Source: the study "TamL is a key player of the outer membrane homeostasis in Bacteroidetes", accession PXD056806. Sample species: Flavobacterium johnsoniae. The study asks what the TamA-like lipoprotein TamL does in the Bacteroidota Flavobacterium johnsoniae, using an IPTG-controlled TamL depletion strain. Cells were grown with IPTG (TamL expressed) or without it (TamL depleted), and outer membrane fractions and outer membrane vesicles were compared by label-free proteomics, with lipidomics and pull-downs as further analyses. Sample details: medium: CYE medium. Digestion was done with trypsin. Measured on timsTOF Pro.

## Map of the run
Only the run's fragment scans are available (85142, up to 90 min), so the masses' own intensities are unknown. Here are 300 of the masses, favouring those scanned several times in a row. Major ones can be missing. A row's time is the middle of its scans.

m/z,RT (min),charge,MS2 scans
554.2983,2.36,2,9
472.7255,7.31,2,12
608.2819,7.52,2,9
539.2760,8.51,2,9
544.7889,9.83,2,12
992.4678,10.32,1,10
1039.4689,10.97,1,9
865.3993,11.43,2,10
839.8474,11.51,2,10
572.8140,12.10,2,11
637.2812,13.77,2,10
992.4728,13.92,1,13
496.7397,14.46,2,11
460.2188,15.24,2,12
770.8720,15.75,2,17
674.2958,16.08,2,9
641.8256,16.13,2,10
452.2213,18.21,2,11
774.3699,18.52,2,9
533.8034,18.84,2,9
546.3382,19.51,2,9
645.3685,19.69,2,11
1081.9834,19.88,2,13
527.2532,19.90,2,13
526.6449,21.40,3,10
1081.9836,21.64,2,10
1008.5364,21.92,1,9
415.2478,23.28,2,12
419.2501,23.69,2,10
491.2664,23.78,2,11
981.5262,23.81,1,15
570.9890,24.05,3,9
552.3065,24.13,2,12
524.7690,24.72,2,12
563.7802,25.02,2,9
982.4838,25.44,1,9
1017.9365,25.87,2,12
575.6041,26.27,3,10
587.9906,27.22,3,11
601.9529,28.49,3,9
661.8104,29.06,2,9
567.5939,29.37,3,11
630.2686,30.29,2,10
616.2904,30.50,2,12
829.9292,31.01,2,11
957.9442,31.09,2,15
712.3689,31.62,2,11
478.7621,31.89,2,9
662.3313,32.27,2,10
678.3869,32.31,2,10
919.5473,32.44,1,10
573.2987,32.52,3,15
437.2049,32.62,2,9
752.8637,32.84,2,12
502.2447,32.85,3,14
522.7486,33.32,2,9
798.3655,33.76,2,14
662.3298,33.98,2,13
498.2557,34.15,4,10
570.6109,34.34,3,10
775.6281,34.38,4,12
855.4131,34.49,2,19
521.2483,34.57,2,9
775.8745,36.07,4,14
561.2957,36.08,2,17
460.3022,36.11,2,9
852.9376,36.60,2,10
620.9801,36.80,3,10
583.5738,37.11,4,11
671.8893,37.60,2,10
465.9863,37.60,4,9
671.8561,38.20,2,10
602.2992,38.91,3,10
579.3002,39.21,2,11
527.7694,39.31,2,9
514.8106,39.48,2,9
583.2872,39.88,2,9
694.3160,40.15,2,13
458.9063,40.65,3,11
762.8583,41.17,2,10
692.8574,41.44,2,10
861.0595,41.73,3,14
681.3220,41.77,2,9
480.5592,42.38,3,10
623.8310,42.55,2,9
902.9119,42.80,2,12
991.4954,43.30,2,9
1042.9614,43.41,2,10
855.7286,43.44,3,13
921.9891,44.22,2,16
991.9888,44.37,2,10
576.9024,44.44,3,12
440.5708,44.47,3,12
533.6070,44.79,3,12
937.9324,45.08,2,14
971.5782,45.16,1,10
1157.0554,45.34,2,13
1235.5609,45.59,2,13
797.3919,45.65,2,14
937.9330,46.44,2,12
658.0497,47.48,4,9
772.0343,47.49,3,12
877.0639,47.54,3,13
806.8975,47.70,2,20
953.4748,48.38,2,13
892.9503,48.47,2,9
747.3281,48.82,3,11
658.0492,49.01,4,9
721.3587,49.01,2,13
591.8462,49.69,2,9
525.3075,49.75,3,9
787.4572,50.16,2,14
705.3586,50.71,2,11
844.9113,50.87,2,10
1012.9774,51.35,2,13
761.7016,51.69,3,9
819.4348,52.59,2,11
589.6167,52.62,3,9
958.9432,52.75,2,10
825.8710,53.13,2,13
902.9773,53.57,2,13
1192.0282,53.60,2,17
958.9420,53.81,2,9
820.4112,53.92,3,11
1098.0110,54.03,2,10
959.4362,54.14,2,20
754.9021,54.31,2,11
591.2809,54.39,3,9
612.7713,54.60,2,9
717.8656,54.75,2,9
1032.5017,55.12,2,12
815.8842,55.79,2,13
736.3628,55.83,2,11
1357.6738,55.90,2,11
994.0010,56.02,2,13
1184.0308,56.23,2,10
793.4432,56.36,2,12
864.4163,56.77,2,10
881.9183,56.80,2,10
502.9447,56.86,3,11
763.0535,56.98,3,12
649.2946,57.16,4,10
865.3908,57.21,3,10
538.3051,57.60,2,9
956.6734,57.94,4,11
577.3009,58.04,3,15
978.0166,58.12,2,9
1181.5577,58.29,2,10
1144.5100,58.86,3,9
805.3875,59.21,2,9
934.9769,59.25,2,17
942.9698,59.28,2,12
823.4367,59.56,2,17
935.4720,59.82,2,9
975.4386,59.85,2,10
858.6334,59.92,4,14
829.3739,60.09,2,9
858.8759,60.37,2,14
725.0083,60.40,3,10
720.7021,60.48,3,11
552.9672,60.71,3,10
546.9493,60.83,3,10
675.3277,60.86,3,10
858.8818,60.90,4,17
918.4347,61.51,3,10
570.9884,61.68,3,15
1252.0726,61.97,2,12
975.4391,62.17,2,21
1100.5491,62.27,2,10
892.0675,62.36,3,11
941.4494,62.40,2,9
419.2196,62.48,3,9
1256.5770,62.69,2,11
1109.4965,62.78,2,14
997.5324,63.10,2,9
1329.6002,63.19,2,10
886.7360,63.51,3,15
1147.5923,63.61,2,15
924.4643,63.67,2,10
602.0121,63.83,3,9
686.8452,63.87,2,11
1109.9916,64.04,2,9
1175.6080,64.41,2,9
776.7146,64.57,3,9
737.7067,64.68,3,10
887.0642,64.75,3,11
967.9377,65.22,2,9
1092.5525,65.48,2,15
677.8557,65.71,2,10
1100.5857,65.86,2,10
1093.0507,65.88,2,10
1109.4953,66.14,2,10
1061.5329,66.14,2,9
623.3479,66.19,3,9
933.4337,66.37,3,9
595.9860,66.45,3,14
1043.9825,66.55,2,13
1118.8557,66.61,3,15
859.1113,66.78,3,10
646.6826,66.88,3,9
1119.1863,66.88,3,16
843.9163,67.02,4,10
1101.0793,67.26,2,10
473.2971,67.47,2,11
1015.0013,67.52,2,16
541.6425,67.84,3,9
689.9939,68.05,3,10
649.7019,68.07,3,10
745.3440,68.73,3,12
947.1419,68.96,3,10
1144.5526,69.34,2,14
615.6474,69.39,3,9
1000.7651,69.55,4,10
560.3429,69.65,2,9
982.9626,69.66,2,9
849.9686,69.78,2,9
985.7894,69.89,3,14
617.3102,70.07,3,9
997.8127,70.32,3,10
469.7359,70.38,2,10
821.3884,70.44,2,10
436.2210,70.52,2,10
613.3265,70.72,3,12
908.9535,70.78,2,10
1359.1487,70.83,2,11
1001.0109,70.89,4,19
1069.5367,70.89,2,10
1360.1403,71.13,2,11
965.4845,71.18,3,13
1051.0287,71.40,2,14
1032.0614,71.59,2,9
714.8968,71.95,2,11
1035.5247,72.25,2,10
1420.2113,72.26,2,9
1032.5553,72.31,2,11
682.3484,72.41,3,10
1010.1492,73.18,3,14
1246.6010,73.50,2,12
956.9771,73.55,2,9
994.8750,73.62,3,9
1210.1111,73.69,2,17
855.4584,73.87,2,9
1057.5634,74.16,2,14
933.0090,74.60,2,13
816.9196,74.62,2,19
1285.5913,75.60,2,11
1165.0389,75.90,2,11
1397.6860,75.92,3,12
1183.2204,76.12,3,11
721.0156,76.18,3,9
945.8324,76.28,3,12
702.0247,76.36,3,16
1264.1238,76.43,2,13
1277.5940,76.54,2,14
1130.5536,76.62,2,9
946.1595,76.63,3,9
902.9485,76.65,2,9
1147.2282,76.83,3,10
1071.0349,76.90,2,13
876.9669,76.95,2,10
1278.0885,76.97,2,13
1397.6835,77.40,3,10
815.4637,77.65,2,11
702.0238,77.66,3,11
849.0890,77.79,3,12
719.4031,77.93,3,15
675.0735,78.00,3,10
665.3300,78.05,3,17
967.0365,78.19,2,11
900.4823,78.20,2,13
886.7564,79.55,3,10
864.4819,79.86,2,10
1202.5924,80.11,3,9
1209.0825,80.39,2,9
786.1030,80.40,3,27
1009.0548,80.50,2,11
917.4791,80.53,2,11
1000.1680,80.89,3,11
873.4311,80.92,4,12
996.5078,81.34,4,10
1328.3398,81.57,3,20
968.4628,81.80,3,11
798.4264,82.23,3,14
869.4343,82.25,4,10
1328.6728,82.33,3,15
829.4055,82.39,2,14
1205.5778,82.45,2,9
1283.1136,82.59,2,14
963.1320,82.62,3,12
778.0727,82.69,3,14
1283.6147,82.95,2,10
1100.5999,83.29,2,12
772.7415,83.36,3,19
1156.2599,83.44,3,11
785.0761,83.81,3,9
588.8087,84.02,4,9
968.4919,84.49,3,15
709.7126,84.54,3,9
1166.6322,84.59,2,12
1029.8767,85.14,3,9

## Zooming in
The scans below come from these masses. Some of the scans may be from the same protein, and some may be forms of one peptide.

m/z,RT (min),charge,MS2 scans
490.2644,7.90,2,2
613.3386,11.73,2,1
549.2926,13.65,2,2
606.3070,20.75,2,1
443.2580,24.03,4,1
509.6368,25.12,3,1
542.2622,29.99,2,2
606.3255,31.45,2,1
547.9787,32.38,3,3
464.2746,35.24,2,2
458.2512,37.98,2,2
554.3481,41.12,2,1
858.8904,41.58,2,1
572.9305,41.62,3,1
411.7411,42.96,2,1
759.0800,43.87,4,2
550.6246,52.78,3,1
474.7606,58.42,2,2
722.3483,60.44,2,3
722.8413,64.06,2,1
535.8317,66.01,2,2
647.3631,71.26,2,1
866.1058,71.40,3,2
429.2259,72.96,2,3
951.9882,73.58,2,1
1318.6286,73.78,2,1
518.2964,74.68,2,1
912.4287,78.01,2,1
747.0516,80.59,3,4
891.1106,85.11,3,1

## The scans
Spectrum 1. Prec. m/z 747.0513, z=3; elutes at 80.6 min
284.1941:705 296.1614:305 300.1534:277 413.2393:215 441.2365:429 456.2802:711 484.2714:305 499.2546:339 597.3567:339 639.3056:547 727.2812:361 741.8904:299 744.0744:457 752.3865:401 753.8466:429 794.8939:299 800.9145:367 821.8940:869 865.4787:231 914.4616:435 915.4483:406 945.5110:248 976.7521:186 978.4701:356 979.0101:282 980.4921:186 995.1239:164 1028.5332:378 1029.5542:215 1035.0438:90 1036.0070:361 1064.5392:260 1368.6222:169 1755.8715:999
Assignment: LGIEAIGQYEHYLLEYATR
Confidence: 99%
Fragment assignments: y5 = 639.3056, y6 = 752.3865, y7 = 865.4787, y8 = 1028.5332, y13++ = 821.8940, y14 = 1755.8715, y16++ = 978.4701, b3 = 284.1941, b4 = 413.2393, b5 = 484.2714, b6 = 597.3567, b9 = 945.5110, b14++ = 800.9145, a5 = 456.2802, internal GIE = 300.1534

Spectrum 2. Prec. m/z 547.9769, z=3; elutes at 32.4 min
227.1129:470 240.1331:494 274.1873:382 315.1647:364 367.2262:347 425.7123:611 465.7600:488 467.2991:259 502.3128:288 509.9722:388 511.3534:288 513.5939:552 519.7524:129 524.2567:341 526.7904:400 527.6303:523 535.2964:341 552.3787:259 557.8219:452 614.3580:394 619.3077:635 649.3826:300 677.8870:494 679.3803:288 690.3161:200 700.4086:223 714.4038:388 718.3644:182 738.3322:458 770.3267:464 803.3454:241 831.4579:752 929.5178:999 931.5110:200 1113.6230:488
Assignment: DKTAIGKPLVSEEVR
Confidence: 99%
Fragment assignments: y2 = 274.1873, y5 = 619.3077, y6 = 718.3644, y7 = 831.4579, y10 = 1113.6230, y12++ = 649.3826, b7 = 714.4038

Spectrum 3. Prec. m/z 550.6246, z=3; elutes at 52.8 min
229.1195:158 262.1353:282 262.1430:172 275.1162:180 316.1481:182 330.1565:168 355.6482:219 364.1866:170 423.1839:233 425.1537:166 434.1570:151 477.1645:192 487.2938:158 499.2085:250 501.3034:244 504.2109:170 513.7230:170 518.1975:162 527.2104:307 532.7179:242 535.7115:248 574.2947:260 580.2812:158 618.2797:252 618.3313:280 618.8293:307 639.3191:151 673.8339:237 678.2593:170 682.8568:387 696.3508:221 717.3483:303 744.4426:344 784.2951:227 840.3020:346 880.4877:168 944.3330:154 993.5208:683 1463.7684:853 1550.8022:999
Assignment: VSVEEISYIEKEPK
Confidence: 90%
Fragment assignments: y4 = 501.3034, y8 = 993.5208, y10++ = 618.3313, y11++ = 682.8568, y12 = 1463.7684, y13 = 1550.8022, internal ISY = 364.1866, y10++ 13C = 618.8293

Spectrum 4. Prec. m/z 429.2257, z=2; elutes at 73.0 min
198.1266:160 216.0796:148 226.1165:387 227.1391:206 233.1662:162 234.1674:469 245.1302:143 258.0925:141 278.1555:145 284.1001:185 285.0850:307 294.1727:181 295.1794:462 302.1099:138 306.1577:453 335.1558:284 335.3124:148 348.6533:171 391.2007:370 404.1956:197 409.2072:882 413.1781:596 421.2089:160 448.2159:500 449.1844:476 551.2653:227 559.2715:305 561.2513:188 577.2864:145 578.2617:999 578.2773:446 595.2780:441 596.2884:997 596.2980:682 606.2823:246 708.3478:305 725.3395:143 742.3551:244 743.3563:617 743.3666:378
Assignment: none found

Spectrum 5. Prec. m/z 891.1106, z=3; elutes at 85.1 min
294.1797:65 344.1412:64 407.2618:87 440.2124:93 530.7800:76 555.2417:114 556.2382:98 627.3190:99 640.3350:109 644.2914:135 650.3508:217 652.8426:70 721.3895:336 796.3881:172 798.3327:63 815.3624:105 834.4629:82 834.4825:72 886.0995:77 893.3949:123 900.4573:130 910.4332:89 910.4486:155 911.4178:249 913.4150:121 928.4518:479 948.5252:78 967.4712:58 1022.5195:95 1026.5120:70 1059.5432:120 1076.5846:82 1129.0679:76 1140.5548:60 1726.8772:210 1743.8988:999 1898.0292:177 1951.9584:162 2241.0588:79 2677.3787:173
Assignment: STNINNNGLPNIDDLQNLANELFK
Confidence: 90%
Fragment assignments: y2 = 294.1797, y3 = 407.2618, y5 = 650.3508, y6 = 721.3895, y7 = 834.4629, y8 = 948.5252, y9 = 1076.5846, y11++ = 652.8426, y15 = 1743.8988, b6 = 644.2914, b8 = 815.3624, b9 = 928.4518, y9-NH3 = 1059.5432, y15-NH3 = 1726.8772, b8-NH3 = 798.3327, b9-H2O = 910.4332, b9-NH3 = 911.4178, a9 = 900.4573, internal PNID = 440.2124, internal PNIDD = 555.2417

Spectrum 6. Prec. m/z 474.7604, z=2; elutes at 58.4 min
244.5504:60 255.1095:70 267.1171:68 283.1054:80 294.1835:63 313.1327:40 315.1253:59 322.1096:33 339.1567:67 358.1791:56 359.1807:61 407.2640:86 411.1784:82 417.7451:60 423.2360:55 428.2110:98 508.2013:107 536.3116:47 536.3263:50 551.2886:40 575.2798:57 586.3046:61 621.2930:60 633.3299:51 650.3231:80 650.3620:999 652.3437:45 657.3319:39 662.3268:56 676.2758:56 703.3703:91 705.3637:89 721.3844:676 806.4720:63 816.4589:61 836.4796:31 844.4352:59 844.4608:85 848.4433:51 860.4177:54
Relative to scan 5, this peptide measures about 1722.80 Da lighter. Shared peaks include scan 5's y2, y3, y5 and y6.
Assignment: NLANELFK
Confidence: 99%
Fragment assignments: y2 = 294.1835, y3 = 407.2640, y4 = 536.3116, y5 = 650.3620, y6 = 721.3844, y7++ = 417.7451, y5-NH3 = 633.3299, y6-H2O = 703.3703, y7-H2O = 816.4589

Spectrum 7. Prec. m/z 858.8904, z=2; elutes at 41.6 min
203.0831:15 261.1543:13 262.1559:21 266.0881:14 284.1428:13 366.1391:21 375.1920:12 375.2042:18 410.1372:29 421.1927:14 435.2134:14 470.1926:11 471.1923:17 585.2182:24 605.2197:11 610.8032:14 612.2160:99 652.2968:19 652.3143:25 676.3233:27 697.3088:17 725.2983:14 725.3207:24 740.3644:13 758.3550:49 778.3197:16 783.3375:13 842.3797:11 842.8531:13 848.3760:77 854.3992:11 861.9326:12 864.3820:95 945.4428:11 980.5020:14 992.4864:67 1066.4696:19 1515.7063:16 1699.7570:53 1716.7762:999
Assignment: MAYMDIKPDNYNNK
Confidence: 99%
Fragment assignments: y2 = 261.1543, y3 = 375.2042, y5 = 652.2968, y7 = 864.3820, y8 = 992.4864, y10++ = 610.8032, y11++ = 676.3233, b2 = 203.0831, b5 = 612.2160, b6 = 725.2983, a6 = 697.3088, precursor = 1716.7762

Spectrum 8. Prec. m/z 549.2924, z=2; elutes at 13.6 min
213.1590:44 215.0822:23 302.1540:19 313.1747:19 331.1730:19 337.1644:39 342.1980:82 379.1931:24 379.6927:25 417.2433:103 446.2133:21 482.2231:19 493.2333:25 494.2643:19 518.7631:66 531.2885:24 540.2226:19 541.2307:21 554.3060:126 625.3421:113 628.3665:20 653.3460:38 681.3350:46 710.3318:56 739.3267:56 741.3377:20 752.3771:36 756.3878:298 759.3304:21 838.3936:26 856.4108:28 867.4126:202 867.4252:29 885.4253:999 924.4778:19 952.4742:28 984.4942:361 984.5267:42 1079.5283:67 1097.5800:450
Assignment: IVEMAHAAGAK
Confidence: 99%
Fragment assignments: y5 = 417.2433, y6 = 554.3060, y7 = 625.3421, y7++ = 313.1747, y8 = 756.3878, y9 = 885.4253, y10 = 984.4942, b2 = 213.1590, b3 = 342.1980, b6 = 681.3350, b7 = 752.3771, y9-H2O = 867.4126, a6 = 653.3460, precursor = 1097.5800, internal HAAG = 337.1644

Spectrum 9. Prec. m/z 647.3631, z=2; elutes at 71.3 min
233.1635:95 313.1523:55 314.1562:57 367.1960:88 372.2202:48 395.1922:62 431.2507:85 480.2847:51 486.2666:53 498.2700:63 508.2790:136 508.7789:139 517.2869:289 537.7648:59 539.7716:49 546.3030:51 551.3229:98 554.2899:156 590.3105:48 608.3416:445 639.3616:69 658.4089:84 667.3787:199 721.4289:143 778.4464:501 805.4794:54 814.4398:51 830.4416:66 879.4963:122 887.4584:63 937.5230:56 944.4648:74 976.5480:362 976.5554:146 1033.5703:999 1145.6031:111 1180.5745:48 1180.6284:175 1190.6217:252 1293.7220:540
Assignment: LFGPTGIGALYGK
Confidence: 99%
Fragment assignments: y3 = 367.1960, y4 = 480.2847, y5 = 551.3229, y6 = 608.3416, y7 = 721.4289, y8 = 778.4464, y9 = 879.4963, y10 = 976.5480, y11 = 1033.5703, y11++ = 517.2869, y12 = 1180.6284, b9 = 814.4398, y9-H2O++ = 431.2507, y11-H2O++ = 508.2790, y11-NH3++ = 508.7789, b5-H2O = 498.2700, a2 = 233.1635, precursor = 1293.7220, internal GPTG = 313.1523

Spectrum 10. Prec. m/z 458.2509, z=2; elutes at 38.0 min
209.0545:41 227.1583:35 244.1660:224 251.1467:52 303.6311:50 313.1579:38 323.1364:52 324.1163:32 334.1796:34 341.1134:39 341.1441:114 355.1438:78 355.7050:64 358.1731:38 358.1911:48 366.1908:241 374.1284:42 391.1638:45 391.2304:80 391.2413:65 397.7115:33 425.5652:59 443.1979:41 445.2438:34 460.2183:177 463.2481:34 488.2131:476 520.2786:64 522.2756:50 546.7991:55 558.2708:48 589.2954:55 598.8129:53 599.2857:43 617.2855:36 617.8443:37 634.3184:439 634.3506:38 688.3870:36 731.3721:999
Assignment: ALPNEFPK
Confidence: 99%
Fragment assignments: y2 = 244.1660, y3 = 391.2304, y4 = 520.2786, y5 = 634.3184, y6 = 731.3721, y6++ = 366.1908, y5-NH3 = 617.2855, internal PNE-H2O = 323.1364, internal PNE = 341.1441, internal NEF = 391.1638, internal PNEF = 488.2131

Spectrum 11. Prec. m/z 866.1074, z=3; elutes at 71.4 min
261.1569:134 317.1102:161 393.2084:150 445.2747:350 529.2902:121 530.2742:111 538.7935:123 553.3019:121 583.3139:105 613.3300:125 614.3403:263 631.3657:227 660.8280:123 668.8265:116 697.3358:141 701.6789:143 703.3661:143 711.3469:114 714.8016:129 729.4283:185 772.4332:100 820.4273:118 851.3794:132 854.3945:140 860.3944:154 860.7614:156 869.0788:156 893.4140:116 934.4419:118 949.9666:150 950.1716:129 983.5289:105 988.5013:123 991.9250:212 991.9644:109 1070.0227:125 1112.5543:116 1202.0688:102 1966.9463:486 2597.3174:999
Assignment: DKASVLSFNLQGYSNDQVGQALNK
Confidence: 90%
Fragment assignments: y2 = 261.1569, y4 = 445.2747, y7 = 729.4283, y12++ = 668.8265, y13++ = 697.3358, b6 = 614.3403, b17++ = 934.4419, b18 = 1966.9463, y6-NH3 = 613.3300, b10-H2O++ = 529.2902, b13-H2O++ = 703.3661, internal SND = 317.1102

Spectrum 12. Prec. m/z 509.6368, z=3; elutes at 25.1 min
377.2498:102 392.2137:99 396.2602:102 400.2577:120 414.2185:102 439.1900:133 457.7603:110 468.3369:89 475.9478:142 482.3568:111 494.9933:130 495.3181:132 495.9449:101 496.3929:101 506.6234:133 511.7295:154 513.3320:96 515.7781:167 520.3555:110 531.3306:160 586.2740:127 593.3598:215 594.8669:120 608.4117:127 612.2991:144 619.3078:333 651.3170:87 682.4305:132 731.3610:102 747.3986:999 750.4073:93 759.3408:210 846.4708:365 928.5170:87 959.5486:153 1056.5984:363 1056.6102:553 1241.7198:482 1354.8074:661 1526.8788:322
Assignment: TAIGKPLVSEEVRK
Confidence: 99%
Fragment assignments: y4 = 531.3306, y6 = 747.3986, y7 = 846.4708, y8 = 959.5486, y9 = 1056.6102, y11 = 1241.7198, y12 = 1354.8074, internal IGKP = 396.2602

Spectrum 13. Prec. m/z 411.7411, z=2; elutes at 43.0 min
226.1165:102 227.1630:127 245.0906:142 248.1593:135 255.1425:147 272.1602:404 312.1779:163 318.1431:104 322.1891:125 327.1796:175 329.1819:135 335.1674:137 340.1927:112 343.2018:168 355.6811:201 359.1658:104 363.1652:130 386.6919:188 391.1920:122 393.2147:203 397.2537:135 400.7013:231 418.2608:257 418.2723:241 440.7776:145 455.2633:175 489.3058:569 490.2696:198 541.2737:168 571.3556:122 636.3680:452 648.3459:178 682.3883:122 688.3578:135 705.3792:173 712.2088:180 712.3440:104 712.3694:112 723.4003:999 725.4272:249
Assignment: VSFAGLTK
Confidence: 99%
Fragment assignments: y2 = 248.1593, y4 = 418.2608, y5 = 489.3058, y6 = 636.3680, y7 = 723.4003, internal GLT = 272.1602, internal SFAG = 363.1652

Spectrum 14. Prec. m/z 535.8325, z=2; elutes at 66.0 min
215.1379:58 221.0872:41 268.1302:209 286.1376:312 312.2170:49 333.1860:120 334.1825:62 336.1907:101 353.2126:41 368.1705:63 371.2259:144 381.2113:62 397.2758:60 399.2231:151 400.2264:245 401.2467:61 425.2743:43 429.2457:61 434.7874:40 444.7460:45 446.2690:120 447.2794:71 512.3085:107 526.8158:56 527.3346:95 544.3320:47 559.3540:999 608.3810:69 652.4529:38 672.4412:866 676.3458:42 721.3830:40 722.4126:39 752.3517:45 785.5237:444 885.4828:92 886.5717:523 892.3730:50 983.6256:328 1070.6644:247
Assignment: SPTLLIIGTR
Confidence: 99%
Fragment assignments: y3 = 333.1860, y4 = 446.2690, y5 = 559.3540, y6 = 672.4412, y7 = 785.5237, y8 = 886.5717, y9 = 983.6256, b3 = 286.1376, b4 = 399.2231, b5 = 512.3085, y4-NH3 = 429.2457, y8-H2O++ = 434.7874, b3-H2O = 268.1302, b4-H2O = 381.2113, a4 = 371.2259, internal TL = 215.1379, internal PTLL = 425.2743

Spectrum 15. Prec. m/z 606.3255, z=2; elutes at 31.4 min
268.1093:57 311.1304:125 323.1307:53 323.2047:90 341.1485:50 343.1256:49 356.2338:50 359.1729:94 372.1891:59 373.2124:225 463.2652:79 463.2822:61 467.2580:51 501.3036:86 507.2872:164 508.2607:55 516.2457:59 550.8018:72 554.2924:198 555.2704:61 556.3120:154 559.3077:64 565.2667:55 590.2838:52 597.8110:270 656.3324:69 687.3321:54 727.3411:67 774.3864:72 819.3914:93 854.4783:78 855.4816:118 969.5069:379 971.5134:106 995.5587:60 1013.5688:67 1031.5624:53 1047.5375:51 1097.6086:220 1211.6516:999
Assignment: NKDGQIYFVK
Confidence: 99%
Fragment assignments: y4 = 556.3120, y7 = 854.4783, y8 = 969.5069, y9 = 1097.6086, b6 = 656.3324, b7 = 819.3914, b3-NH3 = 341.1485, b9-H2O = 1047.5375, precursor-NH3++ = 597.8110

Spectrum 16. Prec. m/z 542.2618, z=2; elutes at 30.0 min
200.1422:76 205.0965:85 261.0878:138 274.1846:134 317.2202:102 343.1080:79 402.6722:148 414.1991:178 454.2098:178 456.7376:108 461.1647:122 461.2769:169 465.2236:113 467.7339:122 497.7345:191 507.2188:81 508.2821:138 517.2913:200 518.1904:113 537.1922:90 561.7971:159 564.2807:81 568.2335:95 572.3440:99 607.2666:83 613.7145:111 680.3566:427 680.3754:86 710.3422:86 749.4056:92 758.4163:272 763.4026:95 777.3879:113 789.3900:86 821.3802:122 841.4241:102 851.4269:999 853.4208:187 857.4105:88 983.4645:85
Assignment: TMGNYAELGK
Confidence: 90%
Fragment assignments: y3 = 317.2202, y5 = 517.2913, y6 = 680.3566, y8 = 851.4269, y7-NH3 = 777.3879, a2 = 205.0965

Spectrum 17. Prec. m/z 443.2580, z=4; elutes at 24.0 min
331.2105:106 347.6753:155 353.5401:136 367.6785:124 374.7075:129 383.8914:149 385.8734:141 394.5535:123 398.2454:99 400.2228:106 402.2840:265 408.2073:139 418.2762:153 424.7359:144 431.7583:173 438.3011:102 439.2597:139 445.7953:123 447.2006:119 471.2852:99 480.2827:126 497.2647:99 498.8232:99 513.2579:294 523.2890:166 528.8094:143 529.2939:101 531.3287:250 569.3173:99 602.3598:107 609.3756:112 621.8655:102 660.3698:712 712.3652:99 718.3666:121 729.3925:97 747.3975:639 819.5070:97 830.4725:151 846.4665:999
Against scan 2, this peptide measures about 128.09 Da heavier. Shifted by that mass: that scan's y2 to 402.2840 (y3 here), y5 to 747.3975 (y6 here), y6 to 846.4665 (y7 here).
Assignment: DKTAIGKPLVSEEVRK
Confidence: 99%
Fragment assignments: y3 = 402.2840, y4 = 531.3287, y5 = 660.3698, y6 = 747.3975, y7 = 846.4665, y8++ = 480.2827, y9++ = 528.8094, b5 = 529.2939, y6-H2O = 729.3925

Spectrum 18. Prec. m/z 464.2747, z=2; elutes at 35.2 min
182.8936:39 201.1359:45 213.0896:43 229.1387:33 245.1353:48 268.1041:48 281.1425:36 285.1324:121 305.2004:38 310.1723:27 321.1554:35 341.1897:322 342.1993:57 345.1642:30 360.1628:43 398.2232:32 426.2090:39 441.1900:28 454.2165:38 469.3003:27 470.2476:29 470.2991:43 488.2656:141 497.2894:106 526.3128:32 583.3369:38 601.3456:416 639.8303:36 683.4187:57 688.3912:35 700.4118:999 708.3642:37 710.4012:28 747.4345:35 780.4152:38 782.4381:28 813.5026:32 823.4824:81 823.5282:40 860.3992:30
Assignment: NIVLFHGK
Confidence: 99%
Fragment assignments: y3 = 341.1897, y4 = 488.2656, y5 = 601.3456, y6 = 700.4118, y7 = 813.5026, y4-H2O = 470.2476, y6-NH3++ = 342.1993, b3-NH3 = 310.1723, internal FH = 285.1324, internal VLFH = 497.2894

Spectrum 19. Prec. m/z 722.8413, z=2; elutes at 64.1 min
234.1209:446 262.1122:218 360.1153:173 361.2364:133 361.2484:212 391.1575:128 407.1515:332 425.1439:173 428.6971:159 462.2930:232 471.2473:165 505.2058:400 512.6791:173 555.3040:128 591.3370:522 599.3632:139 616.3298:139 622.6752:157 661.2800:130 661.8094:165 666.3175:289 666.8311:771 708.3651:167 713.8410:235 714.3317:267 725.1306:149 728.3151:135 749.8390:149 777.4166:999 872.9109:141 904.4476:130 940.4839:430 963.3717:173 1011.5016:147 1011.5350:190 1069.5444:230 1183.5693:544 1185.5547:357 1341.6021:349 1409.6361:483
Assignment: NFN(+0.98)GAYWETTIK
Confidence: 95%
Fragment assignments: y3 = 361.2484, y4 = 462.2930, y5 = 591.3370, y6 = 777.4166, y7 = 940.4839, y10 = 1183.5693, b5 = 505.2058, b3-NH3 = 360.1153, a2 = 234.1209, precursor-H2O++ = 713.8410, precursor-NH3++ = 714.3317

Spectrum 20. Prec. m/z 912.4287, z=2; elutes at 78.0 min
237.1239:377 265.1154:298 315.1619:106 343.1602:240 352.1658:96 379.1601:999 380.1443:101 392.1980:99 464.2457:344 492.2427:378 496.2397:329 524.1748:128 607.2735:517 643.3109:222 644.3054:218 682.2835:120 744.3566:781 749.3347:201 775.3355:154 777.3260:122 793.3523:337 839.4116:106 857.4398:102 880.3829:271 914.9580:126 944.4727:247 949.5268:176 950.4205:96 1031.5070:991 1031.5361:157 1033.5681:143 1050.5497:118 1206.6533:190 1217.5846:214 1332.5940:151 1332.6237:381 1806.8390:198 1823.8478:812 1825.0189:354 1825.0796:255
Assignment: TYNIDWSSITFSDFK
Confidence: 99%
Fragment assignments: y4 = 496.2397, y5 = 643.3109, y6 = 744.3566, y7 = 857.4398, y8 = 944.4727, y9 = 1031.5070, y10 = 1217.5846, y11 = 1332.6237, b2 = 265.1154, b3 = 379.1601, b4 = 492.2427, b5 = 607.2735, b6 = 793.3523, b7 = 880.3829, b6-H2O = 775.3355, a2 = 237.1239, precursor = 1823.8478, internal NID = 343.1602

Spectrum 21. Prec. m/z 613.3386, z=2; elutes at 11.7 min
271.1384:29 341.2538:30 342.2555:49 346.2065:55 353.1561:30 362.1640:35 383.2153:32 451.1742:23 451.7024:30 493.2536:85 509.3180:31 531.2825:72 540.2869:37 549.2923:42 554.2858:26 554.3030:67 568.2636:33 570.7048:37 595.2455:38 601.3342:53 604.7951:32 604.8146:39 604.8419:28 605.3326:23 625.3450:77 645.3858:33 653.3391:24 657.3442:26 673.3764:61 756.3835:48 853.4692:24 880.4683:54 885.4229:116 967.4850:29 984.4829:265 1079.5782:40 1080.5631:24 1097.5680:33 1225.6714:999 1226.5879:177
Relative to scan 8, the neutral mass is about 128.09 Da heavier. Shared peaks include scan 8's y6, y7, y8, y9 and y10. Moved by the same mass: scan 8's b2 to 341.2538 (b3 here), b7 to 880.4683 (b8 here).
Assignment: KIVEMAHAAGAK
Confidence: 99%
Fragment assignments: y4 = 346.2065, y6 = 554.3030, y7 = 625.3450, y8 = 756.3835, y9 = 885.4229, y10 = 984.4829, y11 = 1097.5680, y11++ = 549.2923, b3 = 341.2538, b5 = 601.3342, b8 = 880.4683, b11 = 1079.5782, b11++ = 540.2869, y11-NH3 = 1080.5631, b11-H2O++ = 531.2825, precursor-NH3++ = 604.8146, precursor = 1225.6714, internal AAGA = 271.1384

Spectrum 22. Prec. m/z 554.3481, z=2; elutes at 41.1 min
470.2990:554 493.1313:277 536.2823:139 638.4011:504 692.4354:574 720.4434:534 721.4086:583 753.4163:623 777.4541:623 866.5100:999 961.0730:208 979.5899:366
Assignment: KLLDHLGIAK
Confidence: 99%
Fragment assignments: y6 = 638.4011, y7 = 753.4163, y8 = 866.5100, y9 = 979.5899, b4 = 470.2990, b6 = 720.4434, b7 = 777.4541

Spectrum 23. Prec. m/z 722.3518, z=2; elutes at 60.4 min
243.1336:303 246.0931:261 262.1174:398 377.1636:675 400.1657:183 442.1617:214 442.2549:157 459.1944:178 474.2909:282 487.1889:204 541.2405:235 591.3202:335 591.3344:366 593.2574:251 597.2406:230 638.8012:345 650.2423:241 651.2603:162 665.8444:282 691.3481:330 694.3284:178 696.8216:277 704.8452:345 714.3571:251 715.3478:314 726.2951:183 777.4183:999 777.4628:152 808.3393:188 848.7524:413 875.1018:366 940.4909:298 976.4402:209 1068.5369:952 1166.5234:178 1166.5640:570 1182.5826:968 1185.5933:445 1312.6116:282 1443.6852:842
Against scan 19, the neutral mass is about 0.98 Da lighter. The peaks in common include that scan's y5, y6 and y7. Shifted by that mass: scan 19's y10 to 1182.5826.
Assignment: NFNGAYWETTIK
Confidence: 90%
Fragment assignments: y5 = 591.3344, y6 = 777.4183, y7 = 940.4909, y9 = 1068.5369, y10 = 1182.5826, b2 = 262.1174, y11-NH3 = 1312.6116, b5-NH3 = 487.1889, precursor = 1443.6852

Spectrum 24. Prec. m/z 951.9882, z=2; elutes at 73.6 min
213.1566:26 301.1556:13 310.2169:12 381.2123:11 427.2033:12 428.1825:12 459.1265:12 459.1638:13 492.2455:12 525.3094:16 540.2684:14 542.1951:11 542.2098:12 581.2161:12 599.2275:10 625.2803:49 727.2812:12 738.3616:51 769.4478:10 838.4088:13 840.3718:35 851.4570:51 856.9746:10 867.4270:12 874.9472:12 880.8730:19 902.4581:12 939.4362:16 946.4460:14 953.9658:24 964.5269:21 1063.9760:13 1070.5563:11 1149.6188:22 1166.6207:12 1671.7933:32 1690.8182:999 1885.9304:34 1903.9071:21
Assignment: VIPVDDDGQILLDEYAK
Confidence: 99%
Fragment assignments: y3 = 381.2123, y5 = 625.2803, y6 = 738.3616, y7 = 851.4570, y8 = 964.5269, y10 = 1149.6188, y15 = 1690.8182, y16++ = 902.4581, b2 = 213.1566, b3 = 310.2169, b9 = 939.4362, y4-H2O = 492.2455, internal PVDDD = 542.2098, internal PVDDDG = 599.2275

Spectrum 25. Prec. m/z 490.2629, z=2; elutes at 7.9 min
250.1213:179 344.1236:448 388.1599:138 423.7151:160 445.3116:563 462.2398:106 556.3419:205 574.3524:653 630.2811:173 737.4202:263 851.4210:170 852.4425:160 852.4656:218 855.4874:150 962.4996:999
Assignment: QNYEGIKK
Confidence: 90%
Fragment assignments: y4 = 445.3116, y5 = 574.3524, y6 = 737.4202, y5-H2O = 556.3419, b3-H2O = 388.1599

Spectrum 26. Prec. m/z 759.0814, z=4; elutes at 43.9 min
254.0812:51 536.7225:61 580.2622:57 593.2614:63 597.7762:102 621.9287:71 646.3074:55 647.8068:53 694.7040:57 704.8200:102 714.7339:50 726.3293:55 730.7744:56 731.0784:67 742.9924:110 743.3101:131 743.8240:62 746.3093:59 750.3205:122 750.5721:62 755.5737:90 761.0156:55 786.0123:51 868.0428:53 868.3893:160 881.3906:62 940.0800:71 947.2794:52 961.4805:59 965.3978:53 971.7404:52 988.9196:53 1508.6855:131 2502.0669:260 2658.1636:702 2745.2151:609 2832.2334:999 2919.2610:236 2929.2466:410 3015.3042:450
Assignment: NSSSGVEENHDLNMNNPHNGFYDSNLK
Confidence: 90%
Fragment assignments: y10++ = 597.7762, y11++ = 646.3074, y21 = 2502.0669, y23 = 2658.1636, y24 = 2745.2151, y25 = 2832.2334, y26 = 2919.2610, b18++ = 988.9196

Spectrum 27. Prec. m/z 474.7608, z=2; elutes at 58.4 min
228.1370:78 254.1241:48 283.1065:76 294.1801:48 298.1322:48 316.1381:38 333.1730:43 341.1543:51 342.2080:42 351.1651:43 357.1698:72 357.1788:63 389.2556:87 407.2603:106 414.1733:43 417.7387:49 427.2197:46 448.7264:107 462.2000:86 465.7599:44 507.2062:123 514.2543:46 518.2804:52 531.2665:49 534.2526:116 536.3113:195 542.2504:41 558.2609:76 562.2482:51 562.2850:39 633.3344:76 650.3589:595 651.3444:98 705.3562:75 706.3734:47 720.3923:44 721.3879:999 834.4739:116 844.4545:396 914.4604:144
The same precursor as scan 6 and at about the same time. Recurring here: scan 6's y2, y3, y4, y5, y6 and y7++.
Assignment: NLANELFK
Confidence: 99%
Fragment assignments: y2 = 294.1801, y3 = 407.2603, y4 = 536.3113, y5 = 650.3589, y6 = 721.3879, y7 = 834.4739, y7++ = 417.7387, b2 = 228.1370, b5 = 542.2504, y3-H2O = 389.2556, y5-NH3 = 633.3344, precursor-H2O++ = 465.7599, internal NEL = 357.1788

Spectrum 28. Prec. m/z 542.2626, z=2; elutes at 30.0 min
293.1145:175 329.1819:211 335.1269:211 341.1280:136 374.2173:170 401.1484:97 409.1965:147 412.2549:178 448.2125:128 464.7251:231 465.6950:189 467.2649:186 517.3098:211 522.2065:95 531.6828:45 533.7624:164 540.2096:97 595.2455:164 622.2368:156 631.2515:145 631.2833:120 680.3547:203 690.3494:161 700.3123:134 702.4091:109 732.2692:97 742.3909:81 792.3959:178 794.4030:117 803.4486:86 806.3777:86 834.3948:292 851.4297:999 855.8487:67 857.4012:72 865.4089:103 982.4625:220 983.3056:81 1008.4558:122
Assignment: TMGNYAELGK
Confidence: 90%
Fragment assignments: y6 = 680.3547, y7 = 794.4030, y8 = 851.4297, y9 = 982.4625, y8-NH3 = 834.3948

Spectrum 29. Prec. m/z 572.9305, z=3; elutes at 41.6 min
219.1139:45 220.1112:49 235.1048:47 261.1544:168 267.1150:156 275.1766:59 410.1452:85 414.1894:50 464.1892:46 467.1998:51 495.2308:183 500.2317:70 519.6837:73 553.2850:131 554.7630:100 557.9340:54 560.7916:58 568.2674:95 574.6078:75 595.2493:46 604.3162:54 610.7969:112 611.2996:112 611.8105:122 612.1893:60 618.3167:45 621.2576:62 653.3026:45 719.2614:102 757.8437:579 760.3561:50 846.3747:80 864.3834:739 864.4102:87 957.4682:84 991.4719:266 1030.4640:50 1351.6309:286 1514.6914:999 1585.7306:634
The same neutral mass as scan 7, in a different charge state and at about the same time. Shared peaks include scan 7's y2, y7 and y10++.
Assignment: MAYMDIKPDNYNNK
Confidence: 99%
Fragment assignments: y2 = 261.1544, y7 = 864.3834, y9++ = 553.2850, y10++ = 610.7969, y11 = 1351.6309, y12 = 1514.6914, y12++ = 757.8437, y13 = 1585.7306, y7-H2O = 846.3747, y10++ 13C = 611.2996

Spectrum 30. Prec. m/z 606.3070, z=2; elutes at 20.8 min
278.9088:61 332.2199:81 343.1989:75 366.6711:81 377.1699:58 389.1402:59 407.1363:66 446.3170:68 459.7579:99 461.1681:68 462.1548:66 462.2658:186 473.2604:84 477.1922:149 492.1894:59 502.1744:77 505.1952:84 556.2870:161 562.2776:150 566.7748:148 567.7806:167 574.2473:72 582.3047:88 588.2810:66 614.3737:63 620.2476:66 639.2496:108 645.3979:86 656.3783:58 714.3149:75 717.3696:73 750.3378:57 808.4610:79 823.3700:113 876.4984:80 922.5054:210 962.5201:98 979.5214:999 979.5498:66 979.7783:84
Compared with scan 28, the neutral mass is about 128.09 Da heavier. Moved by the same mass: that scan's y6 to 808.4610 (y7 here), y7 to 922.5054 (y8 here), y8 to 979.5214 (y9 here).
Assignment: TMGNYAELGKK
Confidence: 90%
Fragment assignments: y6 = 645.3979, y7 = 808.4610, y8 = 922.5054, y9 = 979.5214, b6-H2O = 620.2476

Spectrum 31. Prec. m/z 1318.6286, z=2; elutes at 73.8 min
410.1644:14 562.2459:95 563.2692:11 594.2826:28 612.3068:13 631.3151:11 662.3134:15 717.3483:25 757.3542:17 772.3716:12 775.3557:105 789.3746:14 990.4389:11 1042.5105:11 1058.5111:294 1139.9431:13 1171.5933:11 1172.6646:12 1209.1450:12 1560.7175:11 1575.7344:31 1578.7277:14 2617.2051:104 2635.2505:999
Assignment: NIDKKSNEEFLQEVM(+15.99)TYQEFK
Confidence: 50%
Could also be: other 50%
Fragment assignments: y12 = 1578.7277, b9 = 1058.5111, b13 = 1575.7344, y12-H2O = 1560.7175, b10-H2O++ = 594.2826
Further peaks fit a co-eluting peptide: DLTTAGASASDIMNNIPSVNVDQDGK/2 at m/z 1317.12, with y5 = 562.2459, y7 = 775.3557, b11 = 990.4389, y11 = 1171.5933

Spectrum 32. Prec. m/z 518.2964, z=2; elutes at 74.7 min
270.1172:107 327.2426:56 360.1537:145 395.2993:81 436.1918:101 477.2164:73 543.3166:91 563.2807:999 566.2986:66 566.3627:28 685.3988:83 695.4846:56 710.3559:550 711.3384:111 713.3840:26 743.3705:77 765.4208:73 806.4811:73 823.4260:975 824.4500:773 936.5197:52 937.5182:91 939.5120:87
Assignment: VILFPDFGK
Confidence: 99%
Fragment assignments: y5 = 563.2807, y6 = 710.3559, y7 = 823.4260, y8 = 936.5197, b6 = 685.3988, internal FPD = 360.1537

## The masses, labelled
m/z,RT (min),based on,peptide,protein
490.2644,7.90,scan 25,QNYEGIKK,Peptidase family S33-like protein (A5FGM2)
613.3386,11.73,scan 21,KIVEMAHAAGAK,cysteine desulfurase (A5FAW9)
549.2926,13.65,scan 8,IVEMAHAAGAK,cysteine desulfurase (A5FAW9)
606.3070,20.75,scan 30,TMGNYAELGKK,Peptidase family S33-like protein (A5FGM2)
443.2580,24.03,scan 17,DKTAIGKPLVSEEVRK,Peptidase family S33-like protein (A5FGM2)
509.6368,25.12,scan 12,TAIGKPLVSEEVRK,Peptidase family S33-like protein (A5FGM2)
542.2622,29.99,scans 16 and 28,TMGNYAELGK,Peptidase family S33-like protein (A5FGM2)
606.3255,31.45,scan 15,NKDGQIYFVK,Hypothetical lipoprotein (A5FHJ6)
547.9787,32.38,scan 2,DKTAIGKPLVSEEVR,Peptidase family S33-like protein (A5FGM2)
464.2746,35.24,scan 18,NIVLFHGK,Peptidase family S33-like protein (A5FGM2)
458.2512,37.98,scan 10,ALPNEFPK,cysteine desulfurase (A5FAW9)
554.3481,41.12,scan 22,KLLDHLGIAK,Peptidase family S33-like protein (A5FGM2)
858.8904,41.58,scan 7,MAYMDIKPDNYNNK,Peptidase family S33-like protein (A5FGM2)
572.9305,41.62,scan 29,MAYMDIKPDNYNNK,Peptidase family S33-like protein (A5FGM2)
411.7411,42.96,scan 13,VSFAGLTK,Ribosomal large subunit pseudouridine synthase B (A0A1M5GUI8)
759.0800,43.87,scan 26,NSSSGVEENHDLNMNNPHNGFYDSNLK,cysteine desulfurase (A5FAW9)
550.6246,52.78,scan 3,VSVEEISYIEKEPK,Ribosomal large subunit pseudouridine synthase B (A0A1M5GUI8)
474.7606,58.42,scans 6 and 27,NLANELFK,cysteine desulfurase (A5FAW9)
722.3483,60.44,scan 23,NFNGAYWETTIK,Peptidase family S33-like protein (A5FGM2)
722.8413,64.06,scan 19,NFN(+0.98)GAYWETTIK,Peptidase family S33-like protein (A5FGM2)
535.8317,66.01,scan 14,SPTLLIIGTR,Peptidase family S33-like protein (A5FGM2)
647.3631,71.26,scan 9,LFGPTGIGALYGK,cysteine desulfurase (A5FAW9)
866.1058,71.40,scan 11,DKASVLSFNLQGYSNDQVGQALNK,cysteine desulfurase (A5FAW9)
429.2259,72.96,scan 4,unknown,-
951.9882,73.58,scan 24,VIPVDDDGQILLDEYAK,cysteine desulfurase (A5FAW9)
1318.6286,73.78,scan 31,NIDKKSNEEFLQEVM(+15.99)TYQEFK (only a guess),"Hypothetical lipoprotein (A5FHJ6), if the peptide is right"
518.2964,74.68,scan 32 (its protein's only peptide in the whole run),VILFPDFGK,PKD domain-containing protein (A0A1J7CIS3) (rests on one peptide)
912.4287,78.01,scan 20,TYNIDWSSITFSDFK,Hypothetical lipoprotein (A5FHJ6)
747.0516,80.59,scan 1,LGIEAIGQYEHYLLEYATR,cysteine desulfurase (A5FAW9)
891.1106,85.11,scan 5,STNINNNGLPNIDDLQNLANELFK,cysteine desulfurase (A5FAW9)

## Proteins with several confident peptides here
- Scans 1, 5, 6, 8, 9, 10, 11, 21, 24, 26 and 27: 10 peptides of cysteine desulfurase (Fjoh_4655, A5FAW9). These scans cover residues 2-33, 115-141, 381-397, 423-434, 465-477, 534-552 and 568-591 of its 644 residues.
- Scans 2, 7, 12, 14, 16, 17, 18, 19, 22, 23, 25, 28, 29 and 30: 11 peptides of Peptidase family S33-like protein (Fjoh_2626, A5FGM2). These scans cover residues 52-85, 124-133, 190-197 and 256-292 of its 330 residues.
- Scans 3 and 13: 2 peptides of Ribosomal large subunit pseudouridine synthase B (SAMN05444388_101561, A0A1M5GUI8). These scans cover residues 228-241 and 273-280 of its 302 residues.
- Scans 15 and 20: 2 peptides of Hypothetical lipoprotein (Fjoh_2300, A5FHJ6). These scans cover residues 104-118 and 138-147 of its 169 residues. Scan 31 may belong here too.